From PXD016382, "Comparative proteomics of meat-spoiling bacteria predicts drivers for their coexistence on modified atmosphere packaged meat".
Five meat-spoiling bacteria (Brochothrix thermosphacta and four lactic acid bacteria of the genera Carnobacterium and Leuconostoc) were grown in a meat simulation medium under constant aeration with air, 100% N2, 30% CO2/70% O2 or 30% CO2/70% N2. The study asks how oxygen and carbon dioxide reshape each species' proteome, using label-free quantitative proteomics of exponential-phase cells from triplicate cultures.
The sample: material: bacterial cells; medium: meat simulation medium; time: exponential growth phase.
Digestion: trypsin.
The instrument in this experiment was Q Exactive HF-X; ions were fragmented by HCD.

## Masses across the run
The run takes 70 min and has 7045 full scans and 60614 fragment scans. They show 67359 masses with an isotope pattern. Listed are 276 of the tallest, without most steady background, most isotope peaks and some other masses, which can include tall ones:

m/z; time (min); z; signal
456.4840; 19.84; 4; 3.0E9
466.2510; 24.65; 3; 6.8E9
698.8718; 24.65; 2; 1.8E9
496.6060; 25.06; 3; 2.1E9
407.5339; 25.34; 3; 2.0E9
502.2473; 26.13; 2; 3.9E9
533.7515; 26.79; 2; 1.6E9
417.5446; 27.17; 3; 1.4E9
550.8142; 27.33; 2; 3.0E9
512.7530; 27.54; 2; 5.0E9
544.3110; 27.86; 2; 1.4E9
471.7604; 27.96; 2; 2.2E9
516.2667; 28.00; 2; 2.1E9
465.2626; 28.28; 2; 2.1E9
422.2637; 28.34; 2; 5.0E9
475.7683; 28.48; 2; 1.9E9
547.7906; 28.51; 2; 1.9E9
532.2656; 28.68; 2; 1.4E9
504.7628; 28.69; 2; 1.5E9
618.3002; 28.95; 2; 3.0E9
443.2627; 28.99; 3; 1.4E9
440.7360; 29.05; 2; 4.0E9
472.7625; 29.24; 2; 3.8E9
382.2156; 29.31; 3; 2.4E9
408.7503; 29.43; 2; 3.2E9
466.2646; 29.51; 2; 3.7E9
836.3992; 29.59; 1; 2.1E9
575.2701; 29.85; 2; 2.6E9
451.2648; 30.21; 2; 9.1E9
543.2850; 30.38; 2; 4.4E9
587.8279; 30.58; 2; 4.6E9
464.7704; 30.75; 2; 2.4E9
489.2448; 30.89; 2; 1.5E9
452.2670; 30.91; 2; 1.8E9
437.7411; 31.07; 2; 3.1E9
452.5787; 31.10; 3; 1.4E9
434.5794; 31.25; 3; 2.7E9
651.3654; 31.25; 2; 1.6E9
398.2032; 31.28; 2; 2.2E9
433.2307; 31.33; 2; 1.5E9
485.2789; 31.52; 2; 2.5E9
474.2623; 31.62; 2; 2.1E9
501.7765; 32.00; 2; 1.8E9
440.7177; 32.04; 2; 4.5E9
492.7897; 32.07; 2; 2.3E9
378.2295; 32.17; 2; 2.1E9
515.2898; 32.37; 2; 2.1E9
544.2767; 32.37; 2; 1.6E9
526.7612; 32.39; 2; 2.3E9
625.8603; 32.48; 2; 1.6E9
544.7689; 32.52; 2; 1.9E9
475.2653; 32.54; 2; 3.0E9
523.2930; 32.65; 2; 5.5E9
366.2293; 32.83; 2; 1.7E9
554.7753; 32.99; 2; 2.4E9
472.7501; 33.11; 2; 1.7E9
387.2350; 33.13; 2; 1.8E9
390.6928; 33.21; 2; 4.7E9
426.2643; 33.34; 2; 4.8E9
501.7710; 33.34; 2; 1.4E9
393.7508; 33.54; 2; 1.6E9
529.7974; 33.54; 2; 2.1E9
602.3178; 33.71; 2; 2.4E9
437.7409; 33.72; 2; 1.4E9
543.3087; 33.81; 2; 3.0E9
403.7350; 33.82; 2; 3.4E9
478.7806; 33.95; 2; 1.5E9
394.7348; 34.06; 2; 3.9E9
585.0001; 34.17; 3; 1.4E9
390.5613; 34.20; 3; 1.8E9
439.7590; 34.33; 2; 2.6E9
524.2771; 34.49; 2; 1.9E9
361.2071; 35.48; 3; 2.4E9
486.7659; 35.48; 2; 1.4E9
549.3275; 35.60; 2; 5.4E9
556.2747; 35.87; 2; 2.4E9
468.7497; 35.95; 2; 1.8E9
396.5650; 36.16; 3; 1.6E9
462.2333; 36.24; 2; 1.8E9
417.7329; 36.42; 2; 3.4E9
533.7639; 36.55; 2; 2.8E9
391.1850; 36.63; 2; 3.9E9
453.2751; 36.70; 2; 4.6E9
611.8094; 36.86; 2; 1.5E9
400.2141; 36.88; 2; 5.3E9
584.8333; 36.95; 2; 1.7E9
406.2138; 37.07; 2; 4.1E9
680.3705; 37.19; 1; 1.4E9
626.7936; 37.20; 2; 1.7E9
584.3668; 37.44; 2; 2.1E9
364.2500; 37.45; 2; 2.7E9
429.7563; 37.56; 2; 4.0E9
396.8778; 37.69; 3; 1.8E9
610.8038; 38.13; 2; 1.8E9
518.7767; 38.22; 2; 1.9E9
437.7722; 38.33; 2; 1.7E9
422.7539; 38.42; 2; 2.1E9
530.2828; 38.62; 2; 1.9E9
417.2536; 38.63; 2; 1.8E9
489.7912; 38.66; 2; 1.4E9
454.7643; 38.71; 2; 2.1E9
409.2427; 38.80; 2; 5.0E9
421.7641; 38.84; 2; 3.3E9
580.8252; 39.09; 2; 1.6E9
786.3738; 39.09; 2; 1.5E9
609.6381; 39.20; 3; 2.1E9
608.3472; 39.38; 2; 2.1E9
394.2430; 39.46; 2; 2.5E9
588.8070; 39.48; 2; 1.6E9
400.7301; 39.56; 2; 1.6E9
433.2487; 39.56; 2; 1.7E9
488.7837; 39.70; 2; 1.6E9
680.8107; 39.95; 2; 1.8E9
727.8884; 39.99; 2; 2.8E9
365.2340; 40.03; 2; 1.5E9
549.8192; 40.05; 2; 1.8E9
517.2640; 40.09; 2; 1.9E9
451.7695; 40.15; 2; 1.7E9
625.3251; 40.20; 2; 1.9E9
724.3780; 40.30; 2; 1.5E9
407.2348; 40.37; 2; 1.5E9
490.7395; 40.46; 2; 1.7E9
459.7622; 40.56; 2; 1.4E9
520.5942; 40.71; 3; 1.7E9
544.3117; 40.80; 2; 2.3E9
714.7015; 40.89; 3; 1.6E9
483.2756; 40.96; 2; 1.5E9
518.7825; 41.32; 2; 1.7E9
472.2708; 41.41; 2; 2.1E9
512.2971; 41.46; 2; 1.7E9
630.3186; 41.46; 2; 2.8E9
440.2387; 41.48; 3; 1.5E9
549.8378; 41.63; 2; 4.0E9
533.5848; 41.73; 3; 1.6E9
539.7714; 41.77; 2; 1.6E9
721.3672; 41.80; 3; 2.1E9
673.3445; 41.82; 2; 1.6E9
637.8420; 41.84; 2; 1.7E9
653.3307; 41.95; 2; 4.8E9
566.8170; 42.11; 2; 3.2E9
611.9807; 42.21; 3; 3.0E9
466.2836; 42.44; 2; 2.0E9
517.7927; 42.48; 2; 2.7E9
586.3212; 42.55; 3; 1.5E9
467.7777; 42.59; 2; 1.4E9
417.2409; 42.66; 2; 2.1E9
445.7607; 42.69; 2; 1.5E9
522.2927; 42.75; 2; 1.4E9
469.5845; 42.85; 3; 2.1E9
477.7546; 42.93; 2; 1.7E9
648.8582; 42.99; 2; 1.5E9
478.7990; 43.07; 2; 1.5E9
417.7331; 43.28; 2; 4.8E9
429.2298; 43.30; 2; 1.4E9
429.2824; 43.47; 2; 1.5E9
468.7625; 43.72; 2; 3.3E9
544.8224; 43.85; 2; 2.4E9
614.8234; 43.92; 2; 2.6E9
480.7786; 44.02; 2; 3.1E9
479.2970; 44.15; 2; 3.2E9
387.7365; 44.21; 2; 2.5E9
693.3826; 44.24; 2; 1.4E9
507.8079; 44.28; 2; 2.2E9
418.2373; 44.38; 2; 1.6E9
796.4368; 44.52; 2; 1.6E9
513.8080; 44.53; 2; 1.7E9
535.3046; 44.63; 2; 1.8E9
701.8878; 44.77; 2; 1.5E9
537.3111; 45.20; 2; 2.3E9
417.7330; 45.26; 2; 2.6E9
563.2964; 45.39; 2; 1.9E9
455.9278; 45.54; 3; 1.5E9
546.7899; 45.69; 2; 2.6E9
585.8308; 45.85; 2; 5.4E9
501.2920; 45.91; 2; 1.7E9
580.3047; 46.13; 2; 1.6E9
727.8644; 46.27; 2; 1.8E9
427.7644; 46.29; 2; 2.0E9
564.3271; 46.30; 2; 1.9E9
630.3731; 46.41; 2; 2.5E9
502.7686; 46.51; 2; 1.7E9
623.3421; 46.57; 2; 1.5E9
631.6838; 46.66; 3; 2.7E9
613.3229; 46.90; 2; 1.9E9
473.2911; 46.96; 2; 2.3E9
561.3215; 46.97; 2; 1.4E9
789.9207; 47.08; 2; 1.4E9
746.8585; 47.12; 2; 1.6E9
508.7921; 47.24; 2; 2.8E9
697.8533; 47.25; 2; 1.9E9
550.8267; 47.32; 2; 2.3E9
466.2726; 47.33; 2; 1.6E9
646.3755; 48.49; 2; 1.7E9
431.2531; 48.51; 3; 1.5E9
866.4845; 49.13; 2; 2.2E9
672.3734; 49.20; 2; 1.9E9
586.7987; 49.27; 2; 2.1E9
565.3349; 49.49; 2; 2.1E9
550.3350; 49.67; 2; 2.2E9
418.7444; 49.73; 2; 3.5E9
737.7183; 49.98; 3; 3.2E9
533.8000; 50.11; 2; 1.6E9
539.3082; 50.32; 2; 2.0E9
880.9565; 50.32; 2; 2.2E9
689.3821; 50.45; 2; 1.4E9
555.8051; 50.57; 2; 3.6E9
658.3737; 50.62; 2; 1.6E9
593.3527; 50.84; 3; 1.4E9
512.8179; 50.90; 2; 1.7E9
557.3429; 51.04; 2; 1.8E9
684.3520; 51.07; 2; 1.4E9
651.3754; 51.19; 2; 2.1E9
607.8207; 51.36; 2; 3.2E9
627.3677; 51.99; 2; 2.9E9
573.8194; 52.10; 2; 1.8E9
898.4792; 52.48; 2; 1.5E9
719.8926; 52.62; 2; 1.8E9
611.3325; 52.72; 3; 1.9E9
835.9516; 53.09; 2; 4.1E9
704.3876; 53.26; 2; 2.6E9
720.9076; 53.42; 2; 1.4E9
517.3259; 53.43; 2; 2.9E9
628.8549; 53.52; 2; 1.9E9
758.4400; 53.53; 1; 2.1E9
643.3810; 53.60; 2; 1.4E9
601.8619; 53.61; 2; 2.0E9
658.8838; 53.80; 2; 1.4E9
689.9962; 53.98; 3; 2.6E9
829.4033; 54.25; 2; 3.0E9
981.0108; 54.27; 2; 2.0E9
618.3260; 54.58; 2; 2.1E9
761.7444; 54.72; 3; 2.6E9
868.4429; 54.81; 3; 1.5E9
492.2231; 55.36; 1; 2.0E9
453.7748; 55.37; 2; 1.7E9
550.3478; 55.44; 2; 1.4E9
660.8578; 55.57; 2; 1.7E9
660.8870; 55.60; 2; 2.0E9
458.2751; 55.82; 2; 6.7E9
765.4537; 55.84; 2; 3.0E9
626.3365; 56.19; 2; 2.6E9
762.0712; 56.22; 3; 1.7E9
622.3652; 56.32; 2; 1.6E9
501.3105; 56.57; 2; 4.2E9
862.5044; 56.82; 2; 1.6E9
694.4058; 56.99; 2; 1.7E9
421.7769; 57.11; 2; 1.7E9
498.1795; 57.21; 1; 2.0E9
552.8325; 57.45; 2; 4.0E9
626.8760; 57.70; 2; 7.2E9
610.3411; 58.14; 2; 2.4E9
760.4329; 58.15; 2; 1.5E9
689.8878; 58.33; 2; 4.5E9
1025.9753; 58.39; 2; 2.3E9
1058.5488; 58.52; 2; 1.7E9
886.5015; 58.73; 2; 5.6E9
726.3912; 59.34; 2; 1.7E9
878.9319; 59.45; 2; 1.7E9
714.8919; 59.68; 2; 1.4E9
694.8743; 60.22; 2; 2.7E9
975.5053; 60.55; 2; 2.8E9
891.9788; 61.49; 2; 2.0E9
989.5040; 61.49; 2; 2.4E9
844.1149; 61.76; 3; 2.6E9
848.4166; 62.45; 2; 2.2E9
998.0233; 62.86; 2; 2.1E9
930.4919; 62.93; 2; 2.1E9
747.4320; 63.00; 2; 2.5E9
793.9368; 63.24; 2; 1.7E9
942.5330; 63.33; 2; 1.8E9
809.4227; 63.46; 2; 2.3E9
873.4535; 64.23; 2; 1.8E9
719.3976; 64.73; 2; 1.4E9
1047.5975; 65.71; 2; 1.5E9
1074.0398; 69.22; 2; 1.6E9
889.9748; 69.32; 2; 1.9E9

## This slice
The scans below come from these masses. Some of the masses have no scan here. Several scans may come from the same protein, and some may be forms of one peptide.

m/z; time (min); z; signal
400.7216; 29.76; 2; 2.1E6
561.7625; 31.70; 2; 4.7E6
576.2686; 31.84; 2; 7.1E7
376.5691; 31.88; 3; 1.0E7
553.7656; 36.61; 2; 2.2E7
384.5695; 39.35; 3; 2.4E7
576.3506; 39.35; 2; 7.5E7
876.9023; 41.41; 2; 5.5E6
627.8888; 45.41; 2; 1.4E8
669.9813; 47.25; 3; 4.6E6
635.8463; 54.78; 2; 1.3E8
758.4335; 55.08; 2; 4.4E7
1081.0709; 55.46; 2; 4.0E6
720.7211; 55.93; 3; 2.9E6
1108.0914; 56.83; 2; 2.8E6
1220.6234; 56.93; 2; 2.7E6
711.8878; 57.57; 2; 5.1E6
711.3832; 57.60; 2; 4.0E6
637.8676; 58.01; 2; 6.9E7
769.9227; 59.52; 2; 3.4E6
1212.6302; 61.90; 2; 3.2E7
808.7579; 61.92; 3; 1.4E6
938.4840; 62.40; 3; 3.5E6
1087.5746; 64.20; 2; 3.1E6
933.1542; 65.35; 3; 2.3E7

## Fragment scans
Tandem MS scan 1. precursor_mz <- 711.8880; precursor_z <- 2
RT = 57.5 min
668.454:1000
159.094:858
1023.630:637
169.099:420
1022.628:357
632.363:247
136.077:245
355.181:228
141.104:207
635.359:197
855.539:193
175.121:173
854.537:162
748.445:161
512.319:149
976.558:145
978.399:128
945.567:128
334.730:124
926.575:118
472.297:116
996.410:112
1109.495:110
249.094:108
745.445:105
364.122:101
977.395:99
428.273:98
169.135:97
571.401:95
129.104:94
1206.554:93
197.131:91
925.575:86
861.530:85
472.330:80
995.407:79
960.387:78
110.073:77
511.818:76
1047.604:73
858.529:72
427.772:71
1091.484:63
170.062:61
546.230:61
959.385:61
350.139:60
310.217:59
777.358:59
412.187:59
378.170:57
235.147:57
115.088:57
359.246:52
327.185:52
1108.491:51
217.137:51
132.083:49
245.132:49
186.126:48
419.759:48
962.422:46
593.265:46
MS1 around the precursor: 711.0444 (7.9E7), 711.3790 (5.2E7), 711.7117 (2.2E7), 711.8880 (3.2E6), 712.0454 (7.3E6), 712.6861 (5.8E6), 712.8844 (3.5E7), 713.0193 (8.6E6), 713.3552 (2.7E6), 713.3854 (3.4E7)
Best candidate: M[+15.9949]TDLSIIPFGGVR selected as M+1, probability 90%
Protein: Zn-dependent hydrolase, RNA-metabolising, CPSF 100 kDa analog (C122C_1858, A0ABP2B2D8)
Fragment assignments: y1 = 175.121; b2 = 249.094; b3 = 364.122; b5-H2O = 546.230; y6 = 632.363; y7 = 745.445; y8 = 858.529; y9 = 945.567

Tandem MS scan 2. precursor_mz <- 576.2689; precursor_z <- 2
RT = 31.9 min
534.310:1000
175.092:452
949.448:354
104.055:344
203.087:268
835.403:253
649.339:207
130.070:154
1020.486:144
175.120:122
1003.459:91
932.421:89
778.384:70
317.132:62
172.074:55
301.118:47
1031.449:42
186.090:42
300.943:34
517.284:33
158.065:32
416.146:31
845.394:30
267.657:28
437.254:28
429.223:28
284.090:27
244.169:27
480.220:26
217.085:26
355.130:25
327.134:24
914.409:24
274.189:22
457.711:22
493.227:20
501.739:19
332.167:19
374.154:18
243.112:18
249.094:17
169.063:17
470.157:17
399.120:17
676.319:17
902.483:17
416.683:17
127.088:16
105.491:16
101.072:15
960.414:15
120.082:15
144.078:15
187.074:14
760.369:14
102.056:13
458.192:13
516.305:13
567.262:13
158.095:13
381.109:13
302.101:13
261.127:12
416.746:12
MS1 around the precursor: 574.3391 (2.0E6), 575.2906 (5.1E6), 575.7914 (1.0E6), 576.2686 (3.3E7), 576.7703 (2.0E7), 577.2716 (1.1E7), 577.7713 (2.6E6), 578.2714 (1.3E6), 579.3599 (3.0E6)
Best candidate: MANGEDPYVR, probability 99%
Protein: Zn-dependent hydrolase, RNA-metabolising, CPSF 100 kDa analog (C122C_1858, A0ABP2B2D8)
Fragment assignments: imm(E) = 102.056; imm(M) = 104.055; int NG-CO = 144.078; y1-NH3 = 158.095; int GE-H2O = 169.063; int NG = 172.074; a2 = 175.092; y1 = 175.120; int AN = 186.090; int GE = 187.074; b2 = 203.087; int ANG = 243.112; int PY = 261.127; y2 = 274.189; int GED-H2O = 284.090; int NGE = 301.118; int GED = 302.101; b3 = 317.132; b4 = 374.154; int NGED = 416.146; y3 = 437.254; y9-H2O++ = 501.739; y4-NH3 = 517.284; y4 = 534.310; p-H2O++ = 567.262; y5 = 649.339; y6-H2O = 760.369; y6 = 778.384; y7 = 835.403; y8-NH3 = 932.421; y8 = 949.448; y9-NH3 = 1003.459; y9 = 1020.486

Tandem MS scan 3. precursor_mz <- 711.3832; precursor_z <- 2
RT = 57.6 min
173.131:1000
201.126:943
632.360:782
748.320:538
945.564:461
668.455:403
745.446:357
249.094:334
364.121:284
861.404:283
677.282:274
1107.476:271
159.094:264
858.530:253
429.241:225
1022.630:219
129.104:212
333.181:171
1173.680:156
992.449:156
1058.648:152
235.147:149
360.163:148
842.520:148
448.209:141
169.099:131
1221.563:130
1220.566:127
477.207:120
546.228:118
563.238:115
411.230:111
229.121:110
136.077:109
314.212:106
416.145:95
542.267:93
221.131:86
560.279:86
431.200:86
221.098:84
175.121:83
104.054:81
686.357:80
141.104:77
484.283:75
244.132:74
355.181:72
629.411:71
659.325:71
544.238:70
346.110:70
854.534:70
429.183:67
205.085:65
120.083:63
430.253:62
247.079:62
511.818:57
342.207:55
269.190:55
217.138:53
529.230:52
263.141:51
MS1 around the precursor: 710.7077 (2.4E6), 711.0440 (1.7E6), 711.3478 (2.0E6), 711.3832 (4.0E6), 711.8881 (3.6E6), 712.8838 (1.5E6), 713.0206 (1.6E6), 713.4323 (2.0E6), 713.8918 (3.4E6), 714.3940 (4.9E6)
Best candidate: M[+15.9949]TDLSIIPFGGVR, probability 99%
Protein: Zn-dependent hydrolase, RNA-metabolising, CPSF 100 kDa analog (C122C_1858, A0ABP2B2D8)
Fragment assignments: imm(M) = 104.054; imm(F) = 120.083; y1 = 175.121; a2 = 221.098; b2 = 249.094; b3-H2O = 346.110; b3 = 364.121; b4 = 477.207; b5-H2O = 546.228; y6 = 632.360; y7 = 745.446; y8 = 858.530; y9 = 945.564; y10 = 1058.648; y11 = 1173.680
Another precursor seems to contribute: SLLDMLANDDKGE (2+), giving b2 = 201.126; y2 = 205.085; b3 = 314.212; y3 = 333.181; b4 = 429.241; y4 = 448.209; b5 = 560.279; y5 = 563.238; y6 = 677.282; y7 = 748.320; y8 = 861.404; y9 = 992.449; y10 = 1107.476; y11 = 1220.566

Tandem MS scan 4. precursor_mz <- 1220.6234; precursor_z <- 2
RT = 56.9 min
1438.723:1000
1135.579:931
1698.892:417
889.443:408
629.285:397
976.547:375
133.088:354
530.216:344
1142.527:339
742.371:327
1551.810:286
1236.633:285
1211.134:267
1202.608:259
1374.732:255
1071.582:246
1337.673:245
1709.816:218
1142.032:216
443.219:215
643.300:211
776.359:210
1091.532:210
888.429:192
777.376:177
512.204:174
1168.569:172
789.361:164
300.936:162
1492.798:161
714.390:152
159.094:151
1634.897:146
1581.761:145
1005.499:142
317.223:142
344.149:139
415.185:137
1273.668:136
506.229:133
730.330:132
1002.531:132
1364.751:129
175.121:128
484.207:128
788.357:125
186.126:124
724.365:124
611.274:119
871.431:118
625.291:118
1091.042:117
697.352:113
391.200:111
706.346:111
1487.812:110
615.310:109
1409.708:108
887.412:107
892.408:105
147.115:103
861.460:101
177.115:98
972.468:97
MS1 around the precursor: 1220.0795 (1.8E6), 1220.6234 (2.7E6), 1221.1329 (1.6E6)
Best candidate: IGEDDLVFITTTPSTAM[+15.9949]ESVVAK, probability 99%
Protein: Zn-dependent hydrolase, RNA-metabolising, CPSF 100 kDa analog (C122C_1858, A0ABP2B2D8)
Fragment assignments: y1 = 147.115; y3 = 317.223; int DDL = 344.149; b4 = 415.185; int DDLV = 443.219; b5-H2O = 512.204; b5 = 530.216; a6 = 615.310; b6-H2O = 625.291; b6 = 643.300; b7-H2O = 724.365; b7 = 742.371; b8-H2O = 871.431; b8 = 889.443; b9 = 1002.531; y11-CH4SO = 1071.582; y11 = 1135.579; y12 = 1236.633; y13 = 1337.673; y14-CH4SO = 1374.732; y14 = 1438.723; y15-CH4SO = 1487.812; y15 = 1551.810; y16 = 1698.892

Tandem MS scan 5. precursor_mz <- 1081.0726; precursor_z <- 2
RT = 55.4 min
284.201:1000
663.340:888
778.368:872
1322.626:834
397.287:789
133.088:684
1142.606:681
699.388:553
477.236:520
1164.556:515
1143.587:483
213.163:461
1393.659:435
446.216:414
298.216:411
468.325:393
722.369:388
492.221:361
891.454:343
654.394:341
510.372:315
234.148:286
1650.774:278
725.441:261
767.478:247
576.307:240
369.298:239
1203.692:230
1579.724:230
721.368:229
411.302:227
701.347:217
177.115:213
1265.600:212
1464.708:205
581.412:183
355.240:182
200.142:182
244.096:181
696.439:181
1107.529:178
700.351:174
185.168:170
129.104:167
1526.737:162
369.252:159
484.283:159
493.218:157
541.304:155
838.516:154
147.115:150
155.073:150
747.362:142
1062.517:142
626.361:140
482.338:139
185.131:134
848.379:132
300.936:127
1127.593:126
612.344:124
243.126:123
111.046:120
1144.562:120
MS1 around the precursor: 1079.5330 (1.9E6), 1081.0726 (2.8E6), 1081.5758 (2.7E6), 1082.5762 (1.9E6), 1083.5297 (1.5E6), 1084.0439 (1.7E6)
Best candidate: VLALLADAAGTGSELN[+0.9840]SVNESK selected as M+1, probability 90%
Protein: Zn-dependent hydrolase, RNA-metabolising, CPSF 100 kDa analog (C122C_1858, A0ABP2B2D8)
Fragment assignments: y1-H2O = 129.104; y1 = 147.115; int LA = 185.131; a2 = 185.168; b2 = 213.163; y2 = 234.148; int NE = 244.096; b3 = 284.201; int LAL = 298.216; b4 = 397.287; int LALL = 411.302; y4 = 477.236; b5 = 510.372; y5 = 576.307; b6 = 581.412; y6 = 663.340; b7 = 696.439; b8 = 767.478; y7 = 778.368; b9 = 838.516; y8 = 891.454; y10 = 1107.529; y11 = 1164.556; y12 = 1265.600; y13 = 1322.626; y14 = 1393.659; y15 = 1464.708; y16 = 1579.724; y17 = 1650.774

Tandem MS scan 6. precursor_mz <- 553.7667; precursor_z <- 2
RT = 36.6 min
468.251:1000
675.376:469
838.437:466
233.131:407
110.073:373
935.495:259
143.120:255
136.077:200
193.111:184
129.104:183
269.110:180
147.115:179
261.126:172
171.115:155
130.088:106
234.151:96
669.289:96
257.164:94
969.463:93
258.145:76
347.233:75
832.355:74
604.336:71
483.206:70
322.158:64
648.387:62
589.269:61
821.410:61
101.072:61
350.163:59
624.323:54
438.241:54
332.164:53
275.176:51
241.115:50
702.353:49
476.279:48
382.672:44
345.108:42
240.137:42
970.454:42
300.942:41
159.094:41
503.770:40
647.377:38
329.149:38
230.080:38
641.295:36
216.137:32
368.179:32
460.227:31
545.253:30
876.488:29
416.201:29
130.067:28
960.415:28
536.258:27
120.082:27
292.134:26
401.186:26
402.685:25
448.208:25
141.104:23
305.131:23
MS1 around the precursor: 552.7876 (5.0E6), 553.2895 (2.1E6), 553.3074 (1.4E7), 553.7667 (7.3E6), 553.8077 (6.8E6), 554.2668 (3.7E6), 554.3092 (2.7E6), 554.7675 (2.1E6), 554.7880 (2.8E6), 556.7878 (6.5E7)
Best candidate: HMVDWYQK, probability 99%
Protein: DsrE family protein (KII88_02035, A0AB35FY48)
Fragment assignments: imm(Q) = 101.072; imm(H) = 110.073; y1-H2O = 129.104; y1-NH3 = 130.088; imm(Y) = 136.077; y1 = 147.115; imm(W) = 159.094; a2 = 241.115; y2-H2O = 257.164; y2-NH3 = 258.145; b2 = 269.110; y2 = 275.176; b3 = 368.179; int VDW = 401.186; y3 = 438.241; b4 = 483.206; p-NH3++ = 545.253; y4 = 624.323; a5 = 641.295; b5 = 669.289; b6 = 832.355; b7 = 960.415; y7 = 969.463

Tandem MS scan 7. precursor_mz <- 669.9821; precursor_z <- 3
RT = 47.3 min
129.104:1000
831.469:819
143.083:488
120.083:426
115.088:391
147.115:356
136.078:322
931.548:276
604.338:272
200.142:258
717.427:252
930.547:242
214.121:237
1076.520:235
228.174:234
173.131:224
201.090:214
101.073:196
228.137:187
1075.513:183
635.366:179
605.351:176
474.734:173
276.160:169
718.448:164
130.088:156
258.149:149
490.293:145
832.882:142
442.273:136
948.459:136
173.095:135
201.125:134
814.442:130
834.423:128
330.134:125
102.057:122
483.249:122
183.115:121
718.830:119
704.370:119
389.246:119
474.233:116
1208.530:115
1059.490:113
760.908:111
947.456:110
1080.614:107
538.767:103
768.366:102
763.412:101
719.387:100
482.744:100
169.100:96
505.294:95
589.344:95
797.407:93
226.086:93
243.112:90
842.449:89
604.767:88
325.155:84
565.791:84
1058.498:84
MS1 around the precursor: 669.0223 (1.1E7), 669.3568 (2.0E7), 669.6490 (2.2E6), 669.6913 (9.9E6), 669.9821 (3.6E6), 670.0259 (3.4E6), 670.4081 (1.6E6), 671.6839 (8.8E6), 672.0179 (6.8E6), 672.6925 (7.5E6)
Best candidate: AAAEEVN[+0.9840]ISEDHIM[+15.9949]MAMK selected as M+1, probability 60%
Protein: Zn-dependent hydrolase, RNA-metabolising, CPSF 100 kDa analog (C122C_1858, A0ABP2B2D8), if the peptide is right
Fragment assignments: imm(E) = 102.057; a2 = 115.088; y1-H2O = 129.104; y1-NH3 = 130.088; b2 = 143.083; y1 = 147.115; b3 = 214.121; b4-H2O = 325.155; y10++ = 604.767; y12++ = 718.830; y13++ = 768.366; y14++ = 832.882; y10 = 1208.530

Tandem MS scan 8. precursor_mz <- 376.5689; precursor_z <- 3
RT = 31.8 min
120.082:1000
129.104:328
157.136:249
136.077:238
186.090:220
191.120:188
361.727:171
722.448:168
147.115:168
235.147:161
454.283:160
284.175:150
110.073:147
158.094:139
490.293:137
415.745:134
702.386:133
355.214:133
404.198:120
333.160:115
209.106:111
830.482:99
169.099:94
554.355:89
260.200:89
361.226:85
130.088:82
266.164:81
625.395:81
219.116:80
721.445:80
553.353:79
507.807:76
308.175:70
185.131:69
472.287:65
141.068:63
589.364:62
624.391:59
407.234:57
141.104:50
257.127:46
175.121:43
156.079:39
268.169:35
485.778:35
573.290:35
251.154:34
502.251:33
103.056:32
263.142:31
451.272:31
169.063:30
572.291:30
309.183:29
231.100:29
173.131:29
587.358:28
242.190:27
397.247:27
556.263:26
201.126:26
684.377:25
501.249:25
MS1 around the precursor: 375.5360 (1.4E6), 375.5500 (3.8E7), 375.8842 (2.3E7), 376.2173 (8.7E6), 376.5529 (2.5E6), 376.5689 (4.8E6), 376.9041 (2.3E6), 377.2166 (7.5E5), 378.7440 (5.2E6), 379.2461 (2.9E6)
Best candidate: LAIKDQQALK, probability 99%
Protein: Zn-dependent hydrolase, RNA-metabolising, CPSF 100 kDa analog (C122C_1858, A0ABP2B2D8)
Fragment assignments: y1-H2O = 129.104; y1-NH3 = 130.088; y1 = 147.115; a2 = 157.136; b2 = 185.131; y2-H2O = 242.190; y2 = 260.200; y7-NH3++ = 407.234; y7++ = 415.745; y8++ = 472.287; y9++ = 507.807; y5 = 587.358; y6-H2O = 684.377; y6 = 702.386; y7 = 830.482

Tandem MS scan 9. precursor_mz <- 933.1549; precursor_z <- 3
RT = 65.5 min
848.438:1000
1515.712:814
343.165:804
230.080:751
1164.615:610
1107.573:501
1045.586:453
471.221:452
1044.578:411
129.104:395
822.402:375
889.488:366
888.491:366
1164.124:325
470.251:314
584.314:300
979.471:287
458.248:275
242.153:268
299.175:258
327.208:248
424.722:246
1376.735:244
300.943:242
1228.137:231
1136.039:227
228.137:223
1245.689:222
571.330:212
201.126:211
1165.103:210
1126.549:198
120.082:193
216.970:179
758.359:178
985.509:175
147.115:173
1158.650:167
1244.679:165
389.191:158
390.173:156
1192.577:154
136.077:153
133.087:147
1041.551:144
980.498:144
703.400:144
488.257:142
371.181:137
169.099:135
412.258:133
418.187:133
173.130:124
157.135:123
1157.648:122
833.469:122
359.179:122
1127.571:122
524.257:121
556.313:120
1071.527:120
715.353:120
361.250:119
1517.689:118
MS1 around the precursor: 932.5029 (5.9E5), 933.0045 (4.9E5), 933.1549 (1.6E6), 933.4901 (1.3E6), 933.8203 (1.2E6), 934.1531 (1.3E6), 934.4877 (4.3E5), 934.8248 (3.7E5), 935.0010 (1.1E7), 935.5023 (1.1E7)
Best candidate: NDLQIMINVLKPEYFMPVQGEYR, probability 99%
Protein: Zn-dependent hydrolase, RNA-metabolising, CPSF 100 kDa analog (C122C_1858, A0ABP2B2D8)
Fragment assignments: imm(F) = 120.082; imm(Y) = 136.077; int IN = 228.137; b2 = 230.080; int LQ = 242.153; int INV = 327.208; b3 = 343.165; int MIN = 359.179; int PEY = 390.173; y7++ = 424.722; int MINV = 458.248; b4 = 471.221; y4 = 524.257; a5 = 556.313; b5 = 584.314; b6 = 715.353; y12++ = 758.359; y13++ = 822.402; y7 = 848.438; y8 = 979.471; y16++ = 985.509; b9 = 1041.551; y18++ = 1107.573; y9 = 1126.549; y19++ = 1164.124; y19++ isotope = 1164.615; y20++ = 1228.137; y12 = 1515.712

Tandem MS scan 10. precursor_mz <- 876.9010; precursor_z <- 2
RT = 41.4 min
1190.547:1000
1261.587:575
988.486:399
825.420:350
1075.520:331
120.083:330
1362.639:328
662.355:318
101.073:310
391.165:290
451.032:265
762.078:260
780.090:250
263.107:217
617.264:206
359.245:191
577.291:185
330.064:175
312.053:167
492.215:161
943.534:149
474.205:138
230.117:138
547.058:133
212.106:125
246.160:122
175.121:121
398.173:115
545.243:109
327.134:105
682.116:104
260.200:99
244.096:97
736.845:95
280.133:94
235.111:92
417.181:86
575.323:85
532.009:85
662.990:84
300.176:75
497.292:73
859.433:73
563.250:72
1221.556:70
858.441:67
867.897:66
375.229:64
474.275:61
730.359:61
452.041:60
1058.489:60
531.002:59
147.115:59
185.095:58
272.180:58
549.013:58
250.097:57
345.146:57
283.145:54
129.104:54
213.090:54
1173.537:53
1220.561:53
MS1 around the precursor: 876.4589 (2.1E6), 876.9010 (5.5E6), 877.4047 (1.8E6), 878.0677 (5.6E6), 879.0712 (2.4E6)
Best candidate: FDQTAN[+0.9840]SYYSTDIAR, probability 99%
Protein: Zn-dependent hydrolase, RNA-metabolising, CPSF 100 kDa analog (C122C_1858, A0ABP2B2D8)
Fragment assignments: imm(Q) = 101.073; imm(F) = 120.083; y1 = 175.121; int QT-H2O = 212.106; int QT = 230.117; a2 = 235.111; int DQ = 244.096; y2 = 246.160; b2 = 263.107; int DQT-H2O = 327.134; int DQT = 345.146; y3 = 359.245; b3 = 391.165; b4-H2O = 474.205; y4 = 474.275; b4 = 492.215; b5-H2O = 545.243; b5 = 563.250; y5 = 575.323; y6 = 662.355; y13-H2O++ = 736.845; y7 = 825.420; p-H2O++ = 867.897; y8 = 988.486; y9-NH3 = 1058.489; y9 = 1075.520; y10 = 1190.547; y11 = 1261.587; y12 = 1362.639

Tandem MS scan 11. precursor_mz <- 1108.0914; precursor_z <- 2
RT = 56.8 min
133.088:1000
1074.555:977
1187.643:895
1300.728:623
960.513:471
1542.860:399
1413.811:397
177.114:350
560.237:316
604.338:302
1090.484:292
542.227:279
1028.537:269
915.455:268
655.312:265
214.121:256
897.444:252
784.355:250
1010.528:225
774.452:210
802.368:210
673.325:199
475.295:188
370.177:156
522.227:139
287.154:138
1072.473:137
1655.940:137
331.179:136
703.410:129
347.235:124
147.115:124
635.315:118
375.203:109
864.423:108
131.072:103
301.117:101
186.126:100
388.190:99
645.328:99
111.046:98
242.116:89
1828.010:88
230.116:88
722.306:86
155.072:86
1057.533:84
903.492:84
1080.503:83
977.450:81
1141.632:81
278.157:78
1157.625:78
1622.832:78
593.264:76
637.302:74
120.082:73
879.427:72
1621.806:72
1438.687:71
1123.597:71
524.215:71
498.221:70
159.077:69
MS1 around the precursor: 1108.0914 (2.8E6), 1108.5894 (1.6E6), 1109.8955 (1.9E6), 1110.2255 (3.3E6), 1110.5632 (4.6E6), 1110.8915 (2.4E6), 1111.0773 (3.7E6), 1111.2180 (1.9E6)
Best candidate: TGTQGDIELLINGEAVEQTVK, probability 99%
Protein: DsrE family protein (KII88_02035, A0AB35FY48)
Fragment assignments: y1 = 147.115; b2 = 159.077; int TQ = 230.116; b3-H2O = 242.116; int QGD = 301.117; y3 = 347.235; b4-H2O = 370.177; b4 = 388.190; y4 = 475.295; b6-H2O = 542.227; b6 = 560.237; y5 = 604.338; a7 = 645.328; b7-H2O = 655.312; b7 = 673.325; y6 = 703.410; y7 = 774.452; b8-H2O = 784.355; b8 = 802.368; b9-H2O = 897.444; y8 = 903.492; b9 = 915.455; y9 = 960.513; b10-H2O = 1010.528; b10 = 1028.537; y10-NH3 = 1057.533; y10 = 1074.555; b11 = 1141.632; y11 = 1187.643; y12 = 1300.728; y13 = 1413.811; y14 = 1542.860; y15 = 1655.940; y17 = 1828.010

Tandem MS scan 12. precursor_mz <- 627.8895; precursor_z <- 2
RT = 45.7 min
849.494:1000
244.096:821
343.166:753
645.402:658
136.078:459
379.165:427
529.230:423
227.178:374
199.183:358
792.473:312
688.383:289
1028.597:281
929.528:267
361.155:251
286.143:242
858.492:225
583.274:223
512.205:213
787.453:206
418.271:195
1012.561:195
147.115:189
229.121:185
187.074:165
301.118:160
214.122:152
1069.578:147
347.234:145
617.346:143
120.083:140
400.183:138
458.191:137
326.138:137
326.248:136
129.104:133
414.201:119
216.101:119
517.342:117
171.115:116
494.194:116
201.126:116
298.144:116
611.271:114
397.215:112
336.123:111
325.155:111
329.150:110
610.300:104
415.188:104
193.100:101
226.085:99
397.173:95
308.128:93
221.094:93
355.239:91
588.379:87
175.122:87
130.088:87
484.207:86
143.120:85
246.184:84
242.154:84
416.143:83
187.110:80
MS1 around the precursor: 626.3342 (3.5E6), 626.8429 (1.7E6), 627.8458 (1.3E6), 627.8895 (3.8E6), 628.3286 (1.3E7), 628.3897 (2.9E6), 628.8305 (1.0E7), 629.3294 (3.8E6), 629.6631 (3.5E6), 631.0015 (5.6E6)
Best candidate: IIVAAVASNIQR, probability 99%
Protein: Zn-dependent hydrolase, RNA-metabolising, CPSF 100 kDa analog (C122C_1858, A0ABP2B2D8)
Fragment assignments: y1 = 175.122; a2 = 199.183; b2 = 227.178; b3 = 326.248; y5 = 617.346; y6 = 688.383; y7 = 787.453; y8 = 858.492; y9 = 929.528; y10 = 1028.597

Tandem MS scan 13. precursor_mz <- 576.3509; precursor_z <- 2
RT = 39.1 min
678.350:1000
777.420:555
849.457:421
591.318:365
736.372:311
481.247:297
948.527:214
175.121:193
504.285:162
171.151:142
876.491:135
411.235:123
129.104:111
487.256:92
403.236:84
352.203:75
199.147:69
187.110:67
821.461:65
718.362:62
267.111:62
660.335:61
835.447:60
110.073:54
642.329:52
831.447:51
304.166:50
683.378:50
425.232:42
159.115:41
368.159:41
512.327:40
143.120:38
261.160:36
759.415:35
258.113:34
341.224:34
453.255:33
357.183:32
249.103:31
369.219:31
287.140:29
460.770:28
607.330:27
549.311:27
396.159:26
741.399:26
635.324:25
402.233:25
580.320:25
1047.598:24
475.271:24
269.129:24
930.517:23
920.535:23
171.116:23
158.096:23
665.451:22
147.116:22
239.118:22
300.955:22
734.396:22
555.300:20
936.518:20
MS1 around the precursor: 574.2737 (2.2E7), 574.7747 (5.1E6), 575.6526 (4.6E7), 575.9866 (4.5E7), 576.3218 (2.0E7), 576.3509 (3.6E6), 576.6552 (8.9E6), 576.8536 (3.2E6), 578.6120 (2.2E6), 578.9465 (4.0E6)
Best candidate: KLNLPVPENK, probability 90%
Protein: Zn-dependent hydrolase, RNA-metabolising, CPSF 100 kDa analog (C122C_1858, A0ABP2B2D8)
Fragment assignments: y1-H2O = 129.104; y1 = 147.116; y2 = 261.160; y4 = 487.256; y6 = 683.378

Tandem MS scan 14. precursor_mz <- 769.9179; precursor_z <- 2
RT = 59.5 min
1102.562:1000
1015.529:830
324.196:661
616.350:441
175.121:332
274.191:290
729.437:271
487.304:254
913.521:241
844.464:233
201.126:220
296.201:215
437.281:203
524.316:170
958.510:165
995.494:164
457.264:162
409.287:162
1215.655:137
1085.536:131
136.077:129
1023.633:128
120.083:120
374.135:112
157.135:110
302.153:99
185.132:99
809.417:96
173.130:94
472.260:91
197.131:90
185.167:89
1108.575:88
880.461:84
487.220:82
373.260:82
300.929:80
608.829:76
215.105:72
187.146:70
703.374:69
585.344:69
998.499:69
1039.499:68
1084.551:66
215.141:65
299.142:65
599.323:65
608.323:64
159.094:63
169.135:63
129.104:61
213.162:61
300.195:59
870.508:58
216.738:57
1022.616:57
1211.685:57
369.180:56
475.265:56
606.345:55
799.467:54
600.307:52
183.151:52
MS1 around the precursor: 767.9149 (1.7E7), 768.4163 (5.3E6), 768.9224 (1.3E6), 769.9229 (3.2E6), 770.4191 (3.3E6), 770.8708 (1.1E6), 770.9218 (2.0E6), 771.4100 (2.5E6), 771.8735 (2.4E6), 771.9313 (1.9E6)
Best candidate: [-17.0265]-QLVLSGNDIENVVR, probability 90%
Protein: Zn-dependent hydrolase, RNA-metabolising, CPSF 100 kDa analog (C122C_1858, A0ABP2B2D8)
Fragment assignments: int LS-CO = 173.130; y1 = 175.121; int LV-CO = 185.167; a2 = 197.131; int LS = 201.126; int LV = 213.162; y2 = 274.191; a3 = 296.201; int VLS = 300.195; b3 = 324.196; y3 = 373.260; int SGND = 374.135; a4 = 409.287; b4 = 437.281; y4 = 487.304; b5 = 524.316; y5-NH3 = 599.323; y11++ = 608.323; y11++ isotope = 608.829; y5 = 616.350; y6 = 729.437; y7 = 844.464; y8 = 958.510; y9-NH3 = 998.499; y9 = 1015.529; y10-H2O = 1084.551; y10-NH3 = 1085.536; y10 = 1102.562; y11 = 1215.655

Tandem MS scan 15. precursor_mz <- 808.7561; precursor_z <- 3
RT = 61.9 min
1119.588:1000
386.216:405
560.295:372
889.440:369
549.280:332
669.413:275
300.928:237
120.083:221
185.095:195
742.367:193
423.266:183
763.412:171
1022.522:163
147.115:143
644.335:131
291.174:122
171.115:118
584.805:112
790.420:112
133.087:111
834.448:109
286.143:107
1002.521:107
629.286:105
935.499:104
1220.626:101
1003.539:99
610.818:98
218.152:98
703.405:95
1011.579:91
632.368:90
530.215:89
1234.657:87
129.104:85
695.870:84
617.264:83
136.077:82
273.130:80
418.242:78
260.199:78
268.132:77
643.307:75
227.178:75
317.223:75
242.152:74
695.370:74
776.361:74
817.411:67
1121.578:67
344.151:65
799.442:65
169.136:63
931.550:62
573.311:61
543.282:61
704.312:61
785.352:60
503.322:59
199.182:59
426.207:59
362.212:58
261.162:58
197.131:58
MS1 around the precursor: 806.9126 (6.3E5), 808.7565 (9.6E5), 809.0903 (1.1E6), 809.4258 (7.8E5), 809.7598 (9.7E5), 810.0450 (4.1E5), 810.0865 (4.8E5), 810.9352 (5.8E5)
Against scan 4, the neutral mass is about 15.99 Da lighter. The peaks in common include that scan's b5, b6, b7, b8, b9, y1 and y3. Moved by the same mass: scan 4's y11 to 1119.588, y12 to 1220.626.
Best candidate: IGEDDLVFITTTPSTAMESVVAK, probability 99%
Protein: Zn-dependent hydrolase, RNA-metabolising, CPSF 100 kDa analog (C122C_1858, A0ABP2B2D8)
Fragment assignments: imm(F) = 120.083; y1-H2O = 129.104; y1 = 147.115; b2 = 171.115; int PS = 185.095; y2 = 218.152; int FI = 261.162; int TPS-H2O = 268.132; int TPS = 286.143; y3 = 317.223; int DDL = 344.151; int FIT = 362.212; y5 = 503.322; b5 = 530.215; y11++ = 560.295; y12++ = 610.818; int PSTAME = 617.264; y6 = 632.368; b6 = 643.307; b7 = 742.367; y7 = 763.412; y8-NH3 = 817.411; y8 = 834.448; b8 = 889.440; y9 = 935.499; b9 = 1002.521; y10 = 1022.522; y11 = 1119.588; y12 = 1220.626

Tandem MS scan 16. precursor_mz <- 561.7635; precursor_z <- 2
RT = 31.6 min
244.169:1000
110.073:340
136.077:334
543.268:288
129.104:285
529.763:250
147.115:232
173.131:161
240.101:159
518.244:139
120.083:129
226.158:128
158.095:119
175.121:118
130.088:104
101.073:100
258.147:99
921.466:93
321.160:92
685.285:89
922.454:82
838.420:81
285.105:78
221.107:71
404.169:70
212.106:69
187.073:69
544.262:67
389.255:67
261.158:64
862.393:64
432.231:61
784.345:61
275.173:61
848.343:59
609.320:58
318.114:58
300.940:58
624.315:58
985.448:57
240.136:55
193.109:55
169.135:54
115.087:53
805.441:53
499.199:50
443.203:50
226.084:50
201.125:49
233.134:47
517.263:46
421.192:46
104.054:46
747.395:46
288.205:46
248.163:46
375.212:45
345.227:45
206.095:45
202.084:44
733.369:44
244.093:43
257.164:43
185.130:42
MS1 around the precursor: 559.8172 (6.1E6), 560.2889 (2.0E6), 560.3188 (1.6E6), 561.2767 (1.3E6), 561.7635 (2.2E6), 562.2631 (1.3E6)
Relative to scan 6, the neutral mass is about 15.99 Da heavier. The peaks in common include scan 6's y1, y2 and y4. Shifted by that mass: scan 6's b2 to 285.105, b4 to 499.199, b5 to 685.285, b6 to 848.343, y7 to 985.448.
Best candidate: HM[+15.9949]VDWYQK, probability 99%
Protein: DsrE family protein (KII88_02035, A0AB35FY48)
Fragment assignments: imm(Q) = 101.073; imm(M) = 104.054; imm(H) = 110.073; y1-H2O = 129.104; y1-NH3 = 130.088; imm(Y) = 136.077; y1 = 147.115; b2-CH4SO = 221.107; y2-H2O = 257.164; y2-NH3 = 258.147; y2 = 275.173; b2 = 285.105; b4 = 499.199; p-CH4SO++ = 529.763; y4 = 624.315; b5 = 685.285; b6-CH4SO = 784.345; y6 = 838.420; b6 = 848.343; y7 = 985.448

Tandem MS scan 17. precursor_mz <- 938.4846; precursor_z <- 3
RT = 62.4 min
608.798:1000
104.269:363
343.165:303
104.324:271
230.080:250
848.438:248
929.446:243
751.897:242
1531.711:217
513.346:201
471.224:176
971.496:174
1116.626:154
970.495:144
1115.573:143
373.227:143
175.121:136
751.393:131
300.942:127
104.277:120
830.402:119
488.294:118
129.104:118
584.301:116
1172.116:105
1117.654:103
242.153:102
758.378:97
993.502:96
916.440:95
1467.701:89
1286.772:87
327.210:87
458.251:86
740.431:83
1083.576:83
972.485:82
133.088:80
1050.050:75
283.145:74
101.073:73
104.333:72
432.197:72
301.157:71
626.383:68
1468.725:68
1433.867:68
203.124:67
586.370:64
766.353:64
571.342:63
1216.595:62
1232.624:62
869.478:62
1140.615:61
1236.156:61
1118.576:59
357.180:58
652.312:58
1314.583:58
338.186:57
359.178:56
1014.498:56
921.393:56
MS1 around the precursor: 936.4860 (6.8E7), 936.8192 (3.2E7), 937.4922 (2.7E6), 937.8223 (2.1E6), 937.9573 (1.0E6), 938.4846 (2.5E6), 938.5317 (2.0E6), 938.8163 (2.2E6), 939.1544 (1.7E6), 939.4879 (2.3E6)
Against scan 9, this peptide measures about 15.99 Da heavier. Shared peaks include that scan's b2, b3, b4, b5 and y7. Moved by the same mass, divided by the ion's charge: scan 9's y12 to 1531.711, y12++ to 766.353, y13++ to 830.402, y16++ to 993.502, y18++ to 1115.573.
Best candidate: NDLQIMINVLKPEYFM[+15.9949]PVQGEYR, probability 99%
Protein: Zn-dependent hydrolase, RNA-metabolising, CPSF 100 kDa analog (C122C_1858, A0ABP2B2D8)
Fragment assignments: imm(Q) = 101.073; y1 = 175.121; b2 = 230.080; y2 = 338.186; b3 = 343.165; int DLQ = 357.180; int MIN = 359.178; int MINV = 458.251; b4 = 471.224; b5 = 584.301; y5 = 652.312; y6 = 751.393; y12++ = 766.353; y13++ = 830.402; y7 = 848.438; y16++ = 993.502; y17++ = 1050.050; y18-CH4SO++ = 1083.576; y18++ = 1115.573; y19++ = 1172.116; y20++ = 1236.156; y12-CH4SO = 1467.701; y12 = 1531.711

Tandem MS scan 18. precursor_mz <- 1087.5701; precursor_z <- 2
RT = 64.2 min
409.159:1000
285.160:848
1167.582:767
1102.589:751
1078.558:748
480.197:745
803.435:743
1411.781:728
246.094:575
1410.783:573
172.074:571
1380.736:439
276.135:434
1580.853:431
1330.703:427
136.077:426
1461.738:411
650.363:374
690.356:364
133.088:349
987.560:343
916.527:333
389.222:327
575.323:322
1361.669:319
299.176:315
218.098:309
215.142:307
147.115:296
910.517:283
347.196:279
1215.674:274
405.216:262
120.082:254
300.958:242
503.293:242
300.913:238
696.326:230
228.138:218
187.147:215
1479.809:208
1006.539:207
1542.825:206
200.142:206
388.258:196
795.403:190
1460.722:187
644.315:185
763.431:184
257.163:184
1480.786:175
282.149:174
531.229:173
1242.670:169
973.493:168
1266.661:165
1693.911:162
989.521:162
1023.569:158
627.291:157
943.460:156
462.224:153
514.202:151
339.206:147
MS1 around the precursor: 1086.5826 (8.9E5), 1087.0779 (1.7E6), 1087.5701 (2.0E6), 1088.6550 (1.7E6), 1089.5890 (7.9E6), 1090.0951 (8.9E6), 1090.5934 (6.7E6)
Best candidate: NMYAITVNDQIFIFDAGLK selected as M+1, probability 99%
Protein: Zn-dependent hydrolase, RNA-metabolising, CPSF 100 kDa analog (C122C_1858, A0ABP2B2D8)
Fragment assignments: imm(F) = 120.082; imm(Y) = 136.077; y1 = 147.115; a2 = 218.098; b2 = 246.094; y4 = 388.258; int QIF = 389.222; b3 = 409.159; b4 = 480.197; y9-H2O++ = 503.293; y6 = 650.363; y7 = 763.431; y8 = 910.517; p-NH3++ = 1078.558; y12 = 1380.736; y13 = 1479.809; y14 = 1580.853; y15 = 1693.911

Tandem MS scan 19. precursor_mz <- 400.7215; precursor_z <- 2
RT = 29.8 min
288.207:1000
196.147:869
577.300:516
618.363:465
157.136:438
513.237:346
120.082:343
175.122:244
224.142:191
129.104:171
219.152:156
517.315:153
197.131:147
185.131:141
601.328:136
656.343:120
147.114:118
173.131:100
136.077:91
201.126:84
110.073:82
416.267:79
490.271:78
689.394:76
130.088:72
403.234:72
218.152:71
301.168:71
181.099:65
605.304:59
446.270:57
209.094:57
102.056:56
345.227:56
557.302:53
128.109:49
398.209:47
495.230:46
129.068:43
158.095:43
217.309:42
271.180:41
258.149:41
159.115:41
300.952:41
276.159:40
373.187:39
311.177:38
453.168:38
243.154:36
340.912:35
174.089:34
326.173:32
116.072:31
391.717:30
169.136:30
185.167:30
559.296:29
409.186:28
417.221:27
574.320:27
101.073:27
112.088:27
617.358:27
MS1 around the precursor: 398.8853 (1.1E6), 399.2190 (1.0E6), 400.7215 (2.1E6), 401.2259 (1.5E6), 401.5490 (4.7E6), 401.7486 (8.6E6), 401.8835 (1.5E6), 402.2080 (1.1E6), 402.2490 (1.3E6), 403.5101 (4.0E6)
Best candidate: not identified

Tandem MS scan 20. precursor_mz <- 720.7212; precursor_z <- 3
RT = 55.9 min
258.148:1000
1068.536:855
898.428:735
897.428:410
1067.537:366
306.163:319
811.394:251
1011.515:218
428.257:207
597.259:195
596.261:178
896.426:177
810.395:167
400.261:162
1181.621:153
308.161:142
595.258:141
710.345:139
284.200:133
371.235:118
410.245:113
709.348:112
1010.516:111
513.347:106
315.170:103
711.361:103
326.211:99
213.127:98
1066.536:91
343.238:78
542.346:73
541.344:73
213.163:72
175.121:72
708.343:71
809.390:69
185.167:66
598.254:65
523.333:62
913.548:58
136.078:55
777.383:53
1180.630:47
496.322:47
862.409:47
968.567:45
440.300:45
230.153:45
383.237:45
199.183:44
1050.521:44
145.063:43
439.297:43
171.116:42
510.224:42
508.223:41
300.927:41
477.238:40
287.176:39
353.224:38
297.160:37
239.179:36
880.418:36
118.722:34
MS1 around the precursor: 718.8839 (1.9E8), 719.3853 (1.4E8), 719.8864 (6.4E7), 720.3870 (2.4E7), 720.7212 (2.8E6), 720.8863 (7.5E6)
Best candidate: unidentified

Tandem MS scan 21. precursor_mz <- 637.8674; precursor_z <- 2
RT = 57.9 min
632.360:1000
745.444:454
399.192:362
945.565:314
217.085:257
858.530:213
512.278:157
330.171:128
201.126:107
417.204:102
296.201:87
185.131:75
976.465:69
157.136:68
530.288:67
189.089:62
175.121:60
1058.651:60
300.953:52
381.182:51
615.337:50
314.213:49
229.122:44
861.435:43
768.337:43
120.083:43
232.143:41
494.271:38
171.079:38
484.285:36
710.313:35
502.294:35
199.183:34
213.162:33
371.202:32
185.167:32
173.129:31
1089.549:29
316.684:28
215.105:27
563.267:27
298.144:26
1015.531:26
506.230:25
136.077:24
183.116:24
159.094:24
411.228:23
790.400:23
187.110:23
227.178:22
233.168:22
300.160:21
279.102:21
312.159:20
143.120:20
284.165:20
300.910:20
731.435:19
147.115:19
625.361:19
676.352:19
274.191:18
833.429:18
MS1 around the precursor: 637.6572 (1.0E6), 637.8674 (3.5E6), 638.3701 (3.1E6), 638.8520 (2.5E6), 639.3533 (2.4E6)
Compared with scan 3, the neutral mass is about 147.03 Da lighter. Recurring here: scan 3's y1, y6, y7, y8, y9 and y10. Shifted by that mass: scan 3's b3 to 217.085 (b2 here), b4 to 330.171 (b3 here).
Best candidate: TDLSIIPFGGVR, probability 99%
Protein: Zn-dependent hydrolase, RNA-metabolising, CPSF 100 kDa analog (C122C_1858, A0ABP2B2D8)
Fragment assignments: imm(F) = 120.083; int LS-CO = 173.129; y1 = 175.121; int LS-H2O = 183.116; a2 = 189.089; int II-CO = 199.183; int LS = 201.126; b2 = 217.085; int II = 227.178; int DL = 229.122; y2 = 274.191; int LSI-H2O = 296.201; b3-H2O = 312.159; int LSI = 314.213; y6++ = 316.684; b3 = 330.171; b4-H2O = 399.192; b4 = 417.204; a5 = 502.294; b5-H2O = 512.278; b5 = 530.288; y6-NH3 = 615.337; b6-H2O = 625.361; y6 = 632.360; y7 = 745.444; y8 = 858.530; y9 = 945.565; y10 = 1058.651

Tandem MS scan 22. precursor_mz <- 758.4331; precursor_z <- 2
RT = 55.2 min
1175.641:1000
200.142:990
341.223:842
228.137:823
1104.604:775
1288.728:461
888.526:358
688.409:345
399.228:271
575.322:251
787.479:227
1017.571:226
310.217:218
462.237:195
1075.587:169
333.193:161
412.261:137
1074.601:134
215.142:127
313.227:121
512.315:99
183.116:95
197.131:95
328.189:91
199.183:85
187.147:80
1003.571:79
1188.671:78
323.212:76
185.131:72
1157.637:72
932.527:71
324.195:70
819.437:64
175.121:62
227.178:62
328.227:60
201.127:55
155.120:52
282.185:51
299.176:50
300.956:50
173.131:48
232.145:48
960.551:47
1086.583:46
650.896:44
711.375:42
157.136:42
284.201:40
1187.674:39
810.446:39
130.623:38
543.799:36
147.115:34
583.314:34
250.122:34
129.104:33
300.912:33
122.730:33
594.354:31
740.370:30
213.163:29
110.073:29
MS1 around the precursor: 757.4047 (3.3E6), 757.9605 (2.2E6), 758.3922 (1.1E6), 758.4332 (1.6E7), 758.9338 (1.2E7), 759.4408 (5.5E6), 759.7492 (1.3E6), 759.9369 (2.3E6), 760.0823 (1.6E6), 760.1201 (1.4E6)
Best candidate: NLLASETVILETGR, probability 99%
Protein: Zn-dependent hydrolase, RNA-metabolising, CPSF 100 kDa analog (C122C_1858, A0ABP2B2D8)
Fragment assignments: int LA-CO = 157.136; int TV-CO = 173.131; y1 = 175.121; int TV-H2O = 183.116; int LA = 185.131; int LL-CO = 199.183; a2 = 200.142; int TV = 201.127; int VI = 213.163; int LL = 227.178; b2 = 228.137; y2 = 232.145; a3 = 313.227; b3-H2O = 323.212; b3-NH3 = 324.195; y3 = 333.193; b3 = 341.223; b4 = 412.261; y4 = 462.237; y10-H2O++ = 543.799; y5 = 575.322; y6 = 688.409; b7-H2O = 711.375; y7 = 787.479; b8-H2O = 810.446; y8 = 888.526; y9 = 1017.571; y10 = 1104.604; y11-H2O = 1157.637; y11 = 1175.641; y12 = 1288.728

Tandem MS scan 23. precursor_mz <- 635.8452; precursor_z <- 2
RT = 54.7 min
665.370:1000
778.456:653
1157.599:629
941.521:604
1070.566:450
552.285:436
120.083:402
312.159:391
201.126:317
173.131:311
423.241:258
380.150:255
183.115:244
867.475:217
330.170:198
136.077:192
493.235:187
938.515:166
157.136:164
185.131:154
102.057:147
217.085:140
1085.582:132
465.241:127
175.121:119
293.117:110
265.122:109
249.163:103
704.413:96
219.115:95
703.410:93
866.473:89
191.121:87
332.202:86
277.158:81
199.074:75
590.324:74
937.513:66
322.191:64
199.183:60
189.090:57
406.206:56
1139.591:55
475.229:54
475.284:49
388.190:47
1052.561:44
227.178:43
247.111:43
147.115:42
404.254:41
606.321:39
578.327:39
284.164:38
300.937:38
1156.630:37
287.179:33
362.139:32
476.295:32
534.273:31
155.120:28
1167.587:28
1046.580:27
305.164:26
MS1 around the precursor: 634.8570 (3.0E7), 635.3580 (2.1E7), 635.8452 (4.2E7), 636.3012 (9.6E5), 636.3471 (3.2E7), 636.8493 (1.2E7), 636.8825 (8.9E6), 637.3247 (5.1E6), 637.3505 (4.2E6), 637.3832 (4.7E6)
Best candidate: ISEYILETFR, probability 99%
Protein: Zn-dependent hydrolase, RNA-metabolising, CPSF 100 kDa analog (C122C_1858, A0ABP2B2D8)
Fragment assignments: imm(E) = 102.057; imm(F) = 120.083; imm(Y) = 136.077; a2 = 173.131; y1 = 175.121; b2-H2O = 183.115; int SE-CO = 189.090; int SE-H2O = 199.074; int IL-CO = 199.183; b2 = 201.126; int SE = 217.085; int IL = 227.178; int YI-CO = 249.163; int EY-CO = 265.122; int YI = 277.158; int EY = 293.117; y2-NH3 = 305.164; b3-H2O = 312.159; y2 = 322.191; b3 = 330.170; int SEY-H2O = 362.139; int SEY = 380.150; y3 = 423.241; a4 = 465.241; b4-H2O = 475.229; b4 = 493.235; y4-H2O = 534.273; y4 = 552.285; a5 = 578.327; b5 = 606.321; y5 = 665.370; y6 = 778.456; y7 = 941.521; y8-H2O = 1052.561; y8 = 1070.566; y9-H2O = 1139.591; y9 = 1157.599

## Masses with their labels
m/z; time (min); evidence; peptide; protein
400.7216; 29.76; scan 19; unassigned; -
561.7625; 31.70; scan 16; HM[+15.9949]VDWYQK; DsrE family protein (A0AB35FY48)
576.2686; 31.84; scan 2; MANGEDPYVR; Zn-dependent hydrolase, RNA-metabolising, CPSF 100 kDa analog (A0ABP2B2D8)
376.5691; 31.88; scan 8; LAIKDQQALK; Zn-dependent hydrolase, RNA-metabolising, CPSF 100 kDa analog (A0ABP2B2D8)
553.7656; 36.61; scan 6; HMVDWYQK; DsrE family protein (A0AB35FY48)
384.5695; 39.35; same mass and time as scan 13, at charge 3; KLNLPVPENK; Zn-dependent hydrolase, RNA-metabolising, CPSF 100 kDa analog (A0ABP2B2D8)
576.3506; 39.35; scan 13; KLNLPVPENK; Zn-dependent hydrolase, RNA-metabolising, CPSF 100 kDa analog (A0ABP2B2D8)
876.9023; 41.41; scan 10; FDQTAN[+0.9840]SYYSTDIAR; Zn-dependent hydrolase, RNA-metabolising, CPSF 100 kDa analog (A0ABP2B2D8)
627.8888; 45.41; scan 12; IIVAAVASNIQR; Zn-dependent hydrolase, RNA-metabolising, CPSF 100 kDa analog (A0ABP2B2D8)
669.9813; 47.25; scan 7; AAAEEVN[+0.9840]ISEDHIM[+15.9949]MAMK selected as M+1 (uncertain); Zn-dependent hydrolase, RNA-metabolising, CPSF 100 kDa analog (A0ABP2B2D8), if the peptide is right
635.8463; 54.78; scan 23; ISEYILETFR; Zn-dependent hydrolase, RNA-metabolising, CPSF 100 kDa analog (A0ABP2B2D8)
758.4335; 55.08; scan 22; NLLASETVILETGR; Zn-dependent hydrolase, RNA-metabolising, CPSF 100 kDa analog (A0ABP2B2D8)
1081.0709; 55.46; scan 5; VLALLADAAGTGSELN[+0.9840]SVNESK selected as M+1; Zn-dependent hydrolase, RNA-metabolising, CPSF 100 kDa analog (A0ABP2B2D8)
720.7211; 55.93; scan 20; unassigned; -
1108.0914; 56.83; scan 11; TGTQGDIELLINGEAVEQTVK; DsrE family protein (A0AB35FY48)
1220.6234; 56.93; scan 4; IGEDDLVFITTTPSTAM[+15.9949]ESVVAK; Zn-dependent hydrolase, RNA-metabolising, CPSF 100 kDa analog (A0ABP2B2D8)
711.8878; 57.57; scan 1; M[+15.9949]TDLSIIPFGGVR selected as M+1; Zn-dependent hydrolase, RNA-metabolising, CPSF 100 kDa analog (A0ABP2B2D8)
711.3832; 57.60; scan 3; M[+15.9949]TDLSIIPFGGVR; Zn-dependent hydrolase, RNA-metabolising, CPSF 100 kDa analog (A0ABP2B2D8)
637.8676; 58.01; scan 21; TDLSIIPFGGVR; Zn-dependent hydrolase, RNA-metabolising, CPSF 100 kDa analog (A0ABP2B2D8)
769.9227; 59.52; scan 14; [-17.0265]-QLVLSGNDIENVVR; Zn-dependent hydrolase, RNA-metabolising, CPSF 100 kDa analog (A0ABP2B2D8)
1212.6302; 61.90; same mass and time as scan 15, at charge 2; IGEDDLVFITTTPSTAMESVVAK; Zn-dependent hydrolase, RNA-metabolising, CPSF 100 kDa analog (A0ABP2B2D8)
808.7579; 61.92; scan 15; IGEDDLVFITTTPSTAMESVVAK; Zn-dependent hydrolase, RNA-metabolising, CPSF 100 kDa analog (A0ABP2B2D8)
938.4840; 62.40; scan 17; NDLQIMINVLKPEYFM[+15.9949]PVQGEYR; Zn-dependent hydrolase, RNA-metabolising, CPSF 100 kDa analog (A0ABP2B2D8)
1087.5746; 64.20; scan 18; NMYAITVNDQIFIFDAGLK selected as M+1; Zn-dependent hydrolase, RNA-metabolising, CPSF 100 kDa analog (A0ABP2B2D8)
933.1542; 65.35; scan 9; NDLQIMINVLKPEYFMPVQGEYR; Zn-dependent hydrolase, RNA-metabolising, CPSF 100 kDa analog (A0ABP2B2D8)

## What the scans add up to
- Scans 1, 2, 3, 4, 5, 8, 9, 10, 12, 13, 14, 15, 17, 18, 21, 22 and 23: 14 peptides of Zn-dependent hydrolase, RNA-metabolising, CPSF 100 kDa analog (C122C_1858, A0ABP2B2D8). These scans cover residues 1-13, 18-36, 101-110, 163-177, 186-217, 224-235, 249-262, 269-278, 288-301, 312-344 and 372-394 of its 600 residues. Scan 7 may belong here too.
- Scans 6, 11 and 16: 2 peptides of DsrE family protein (KII88_02035, A0AB35FY48). These scans cover residues 22-50 of its 110 residues.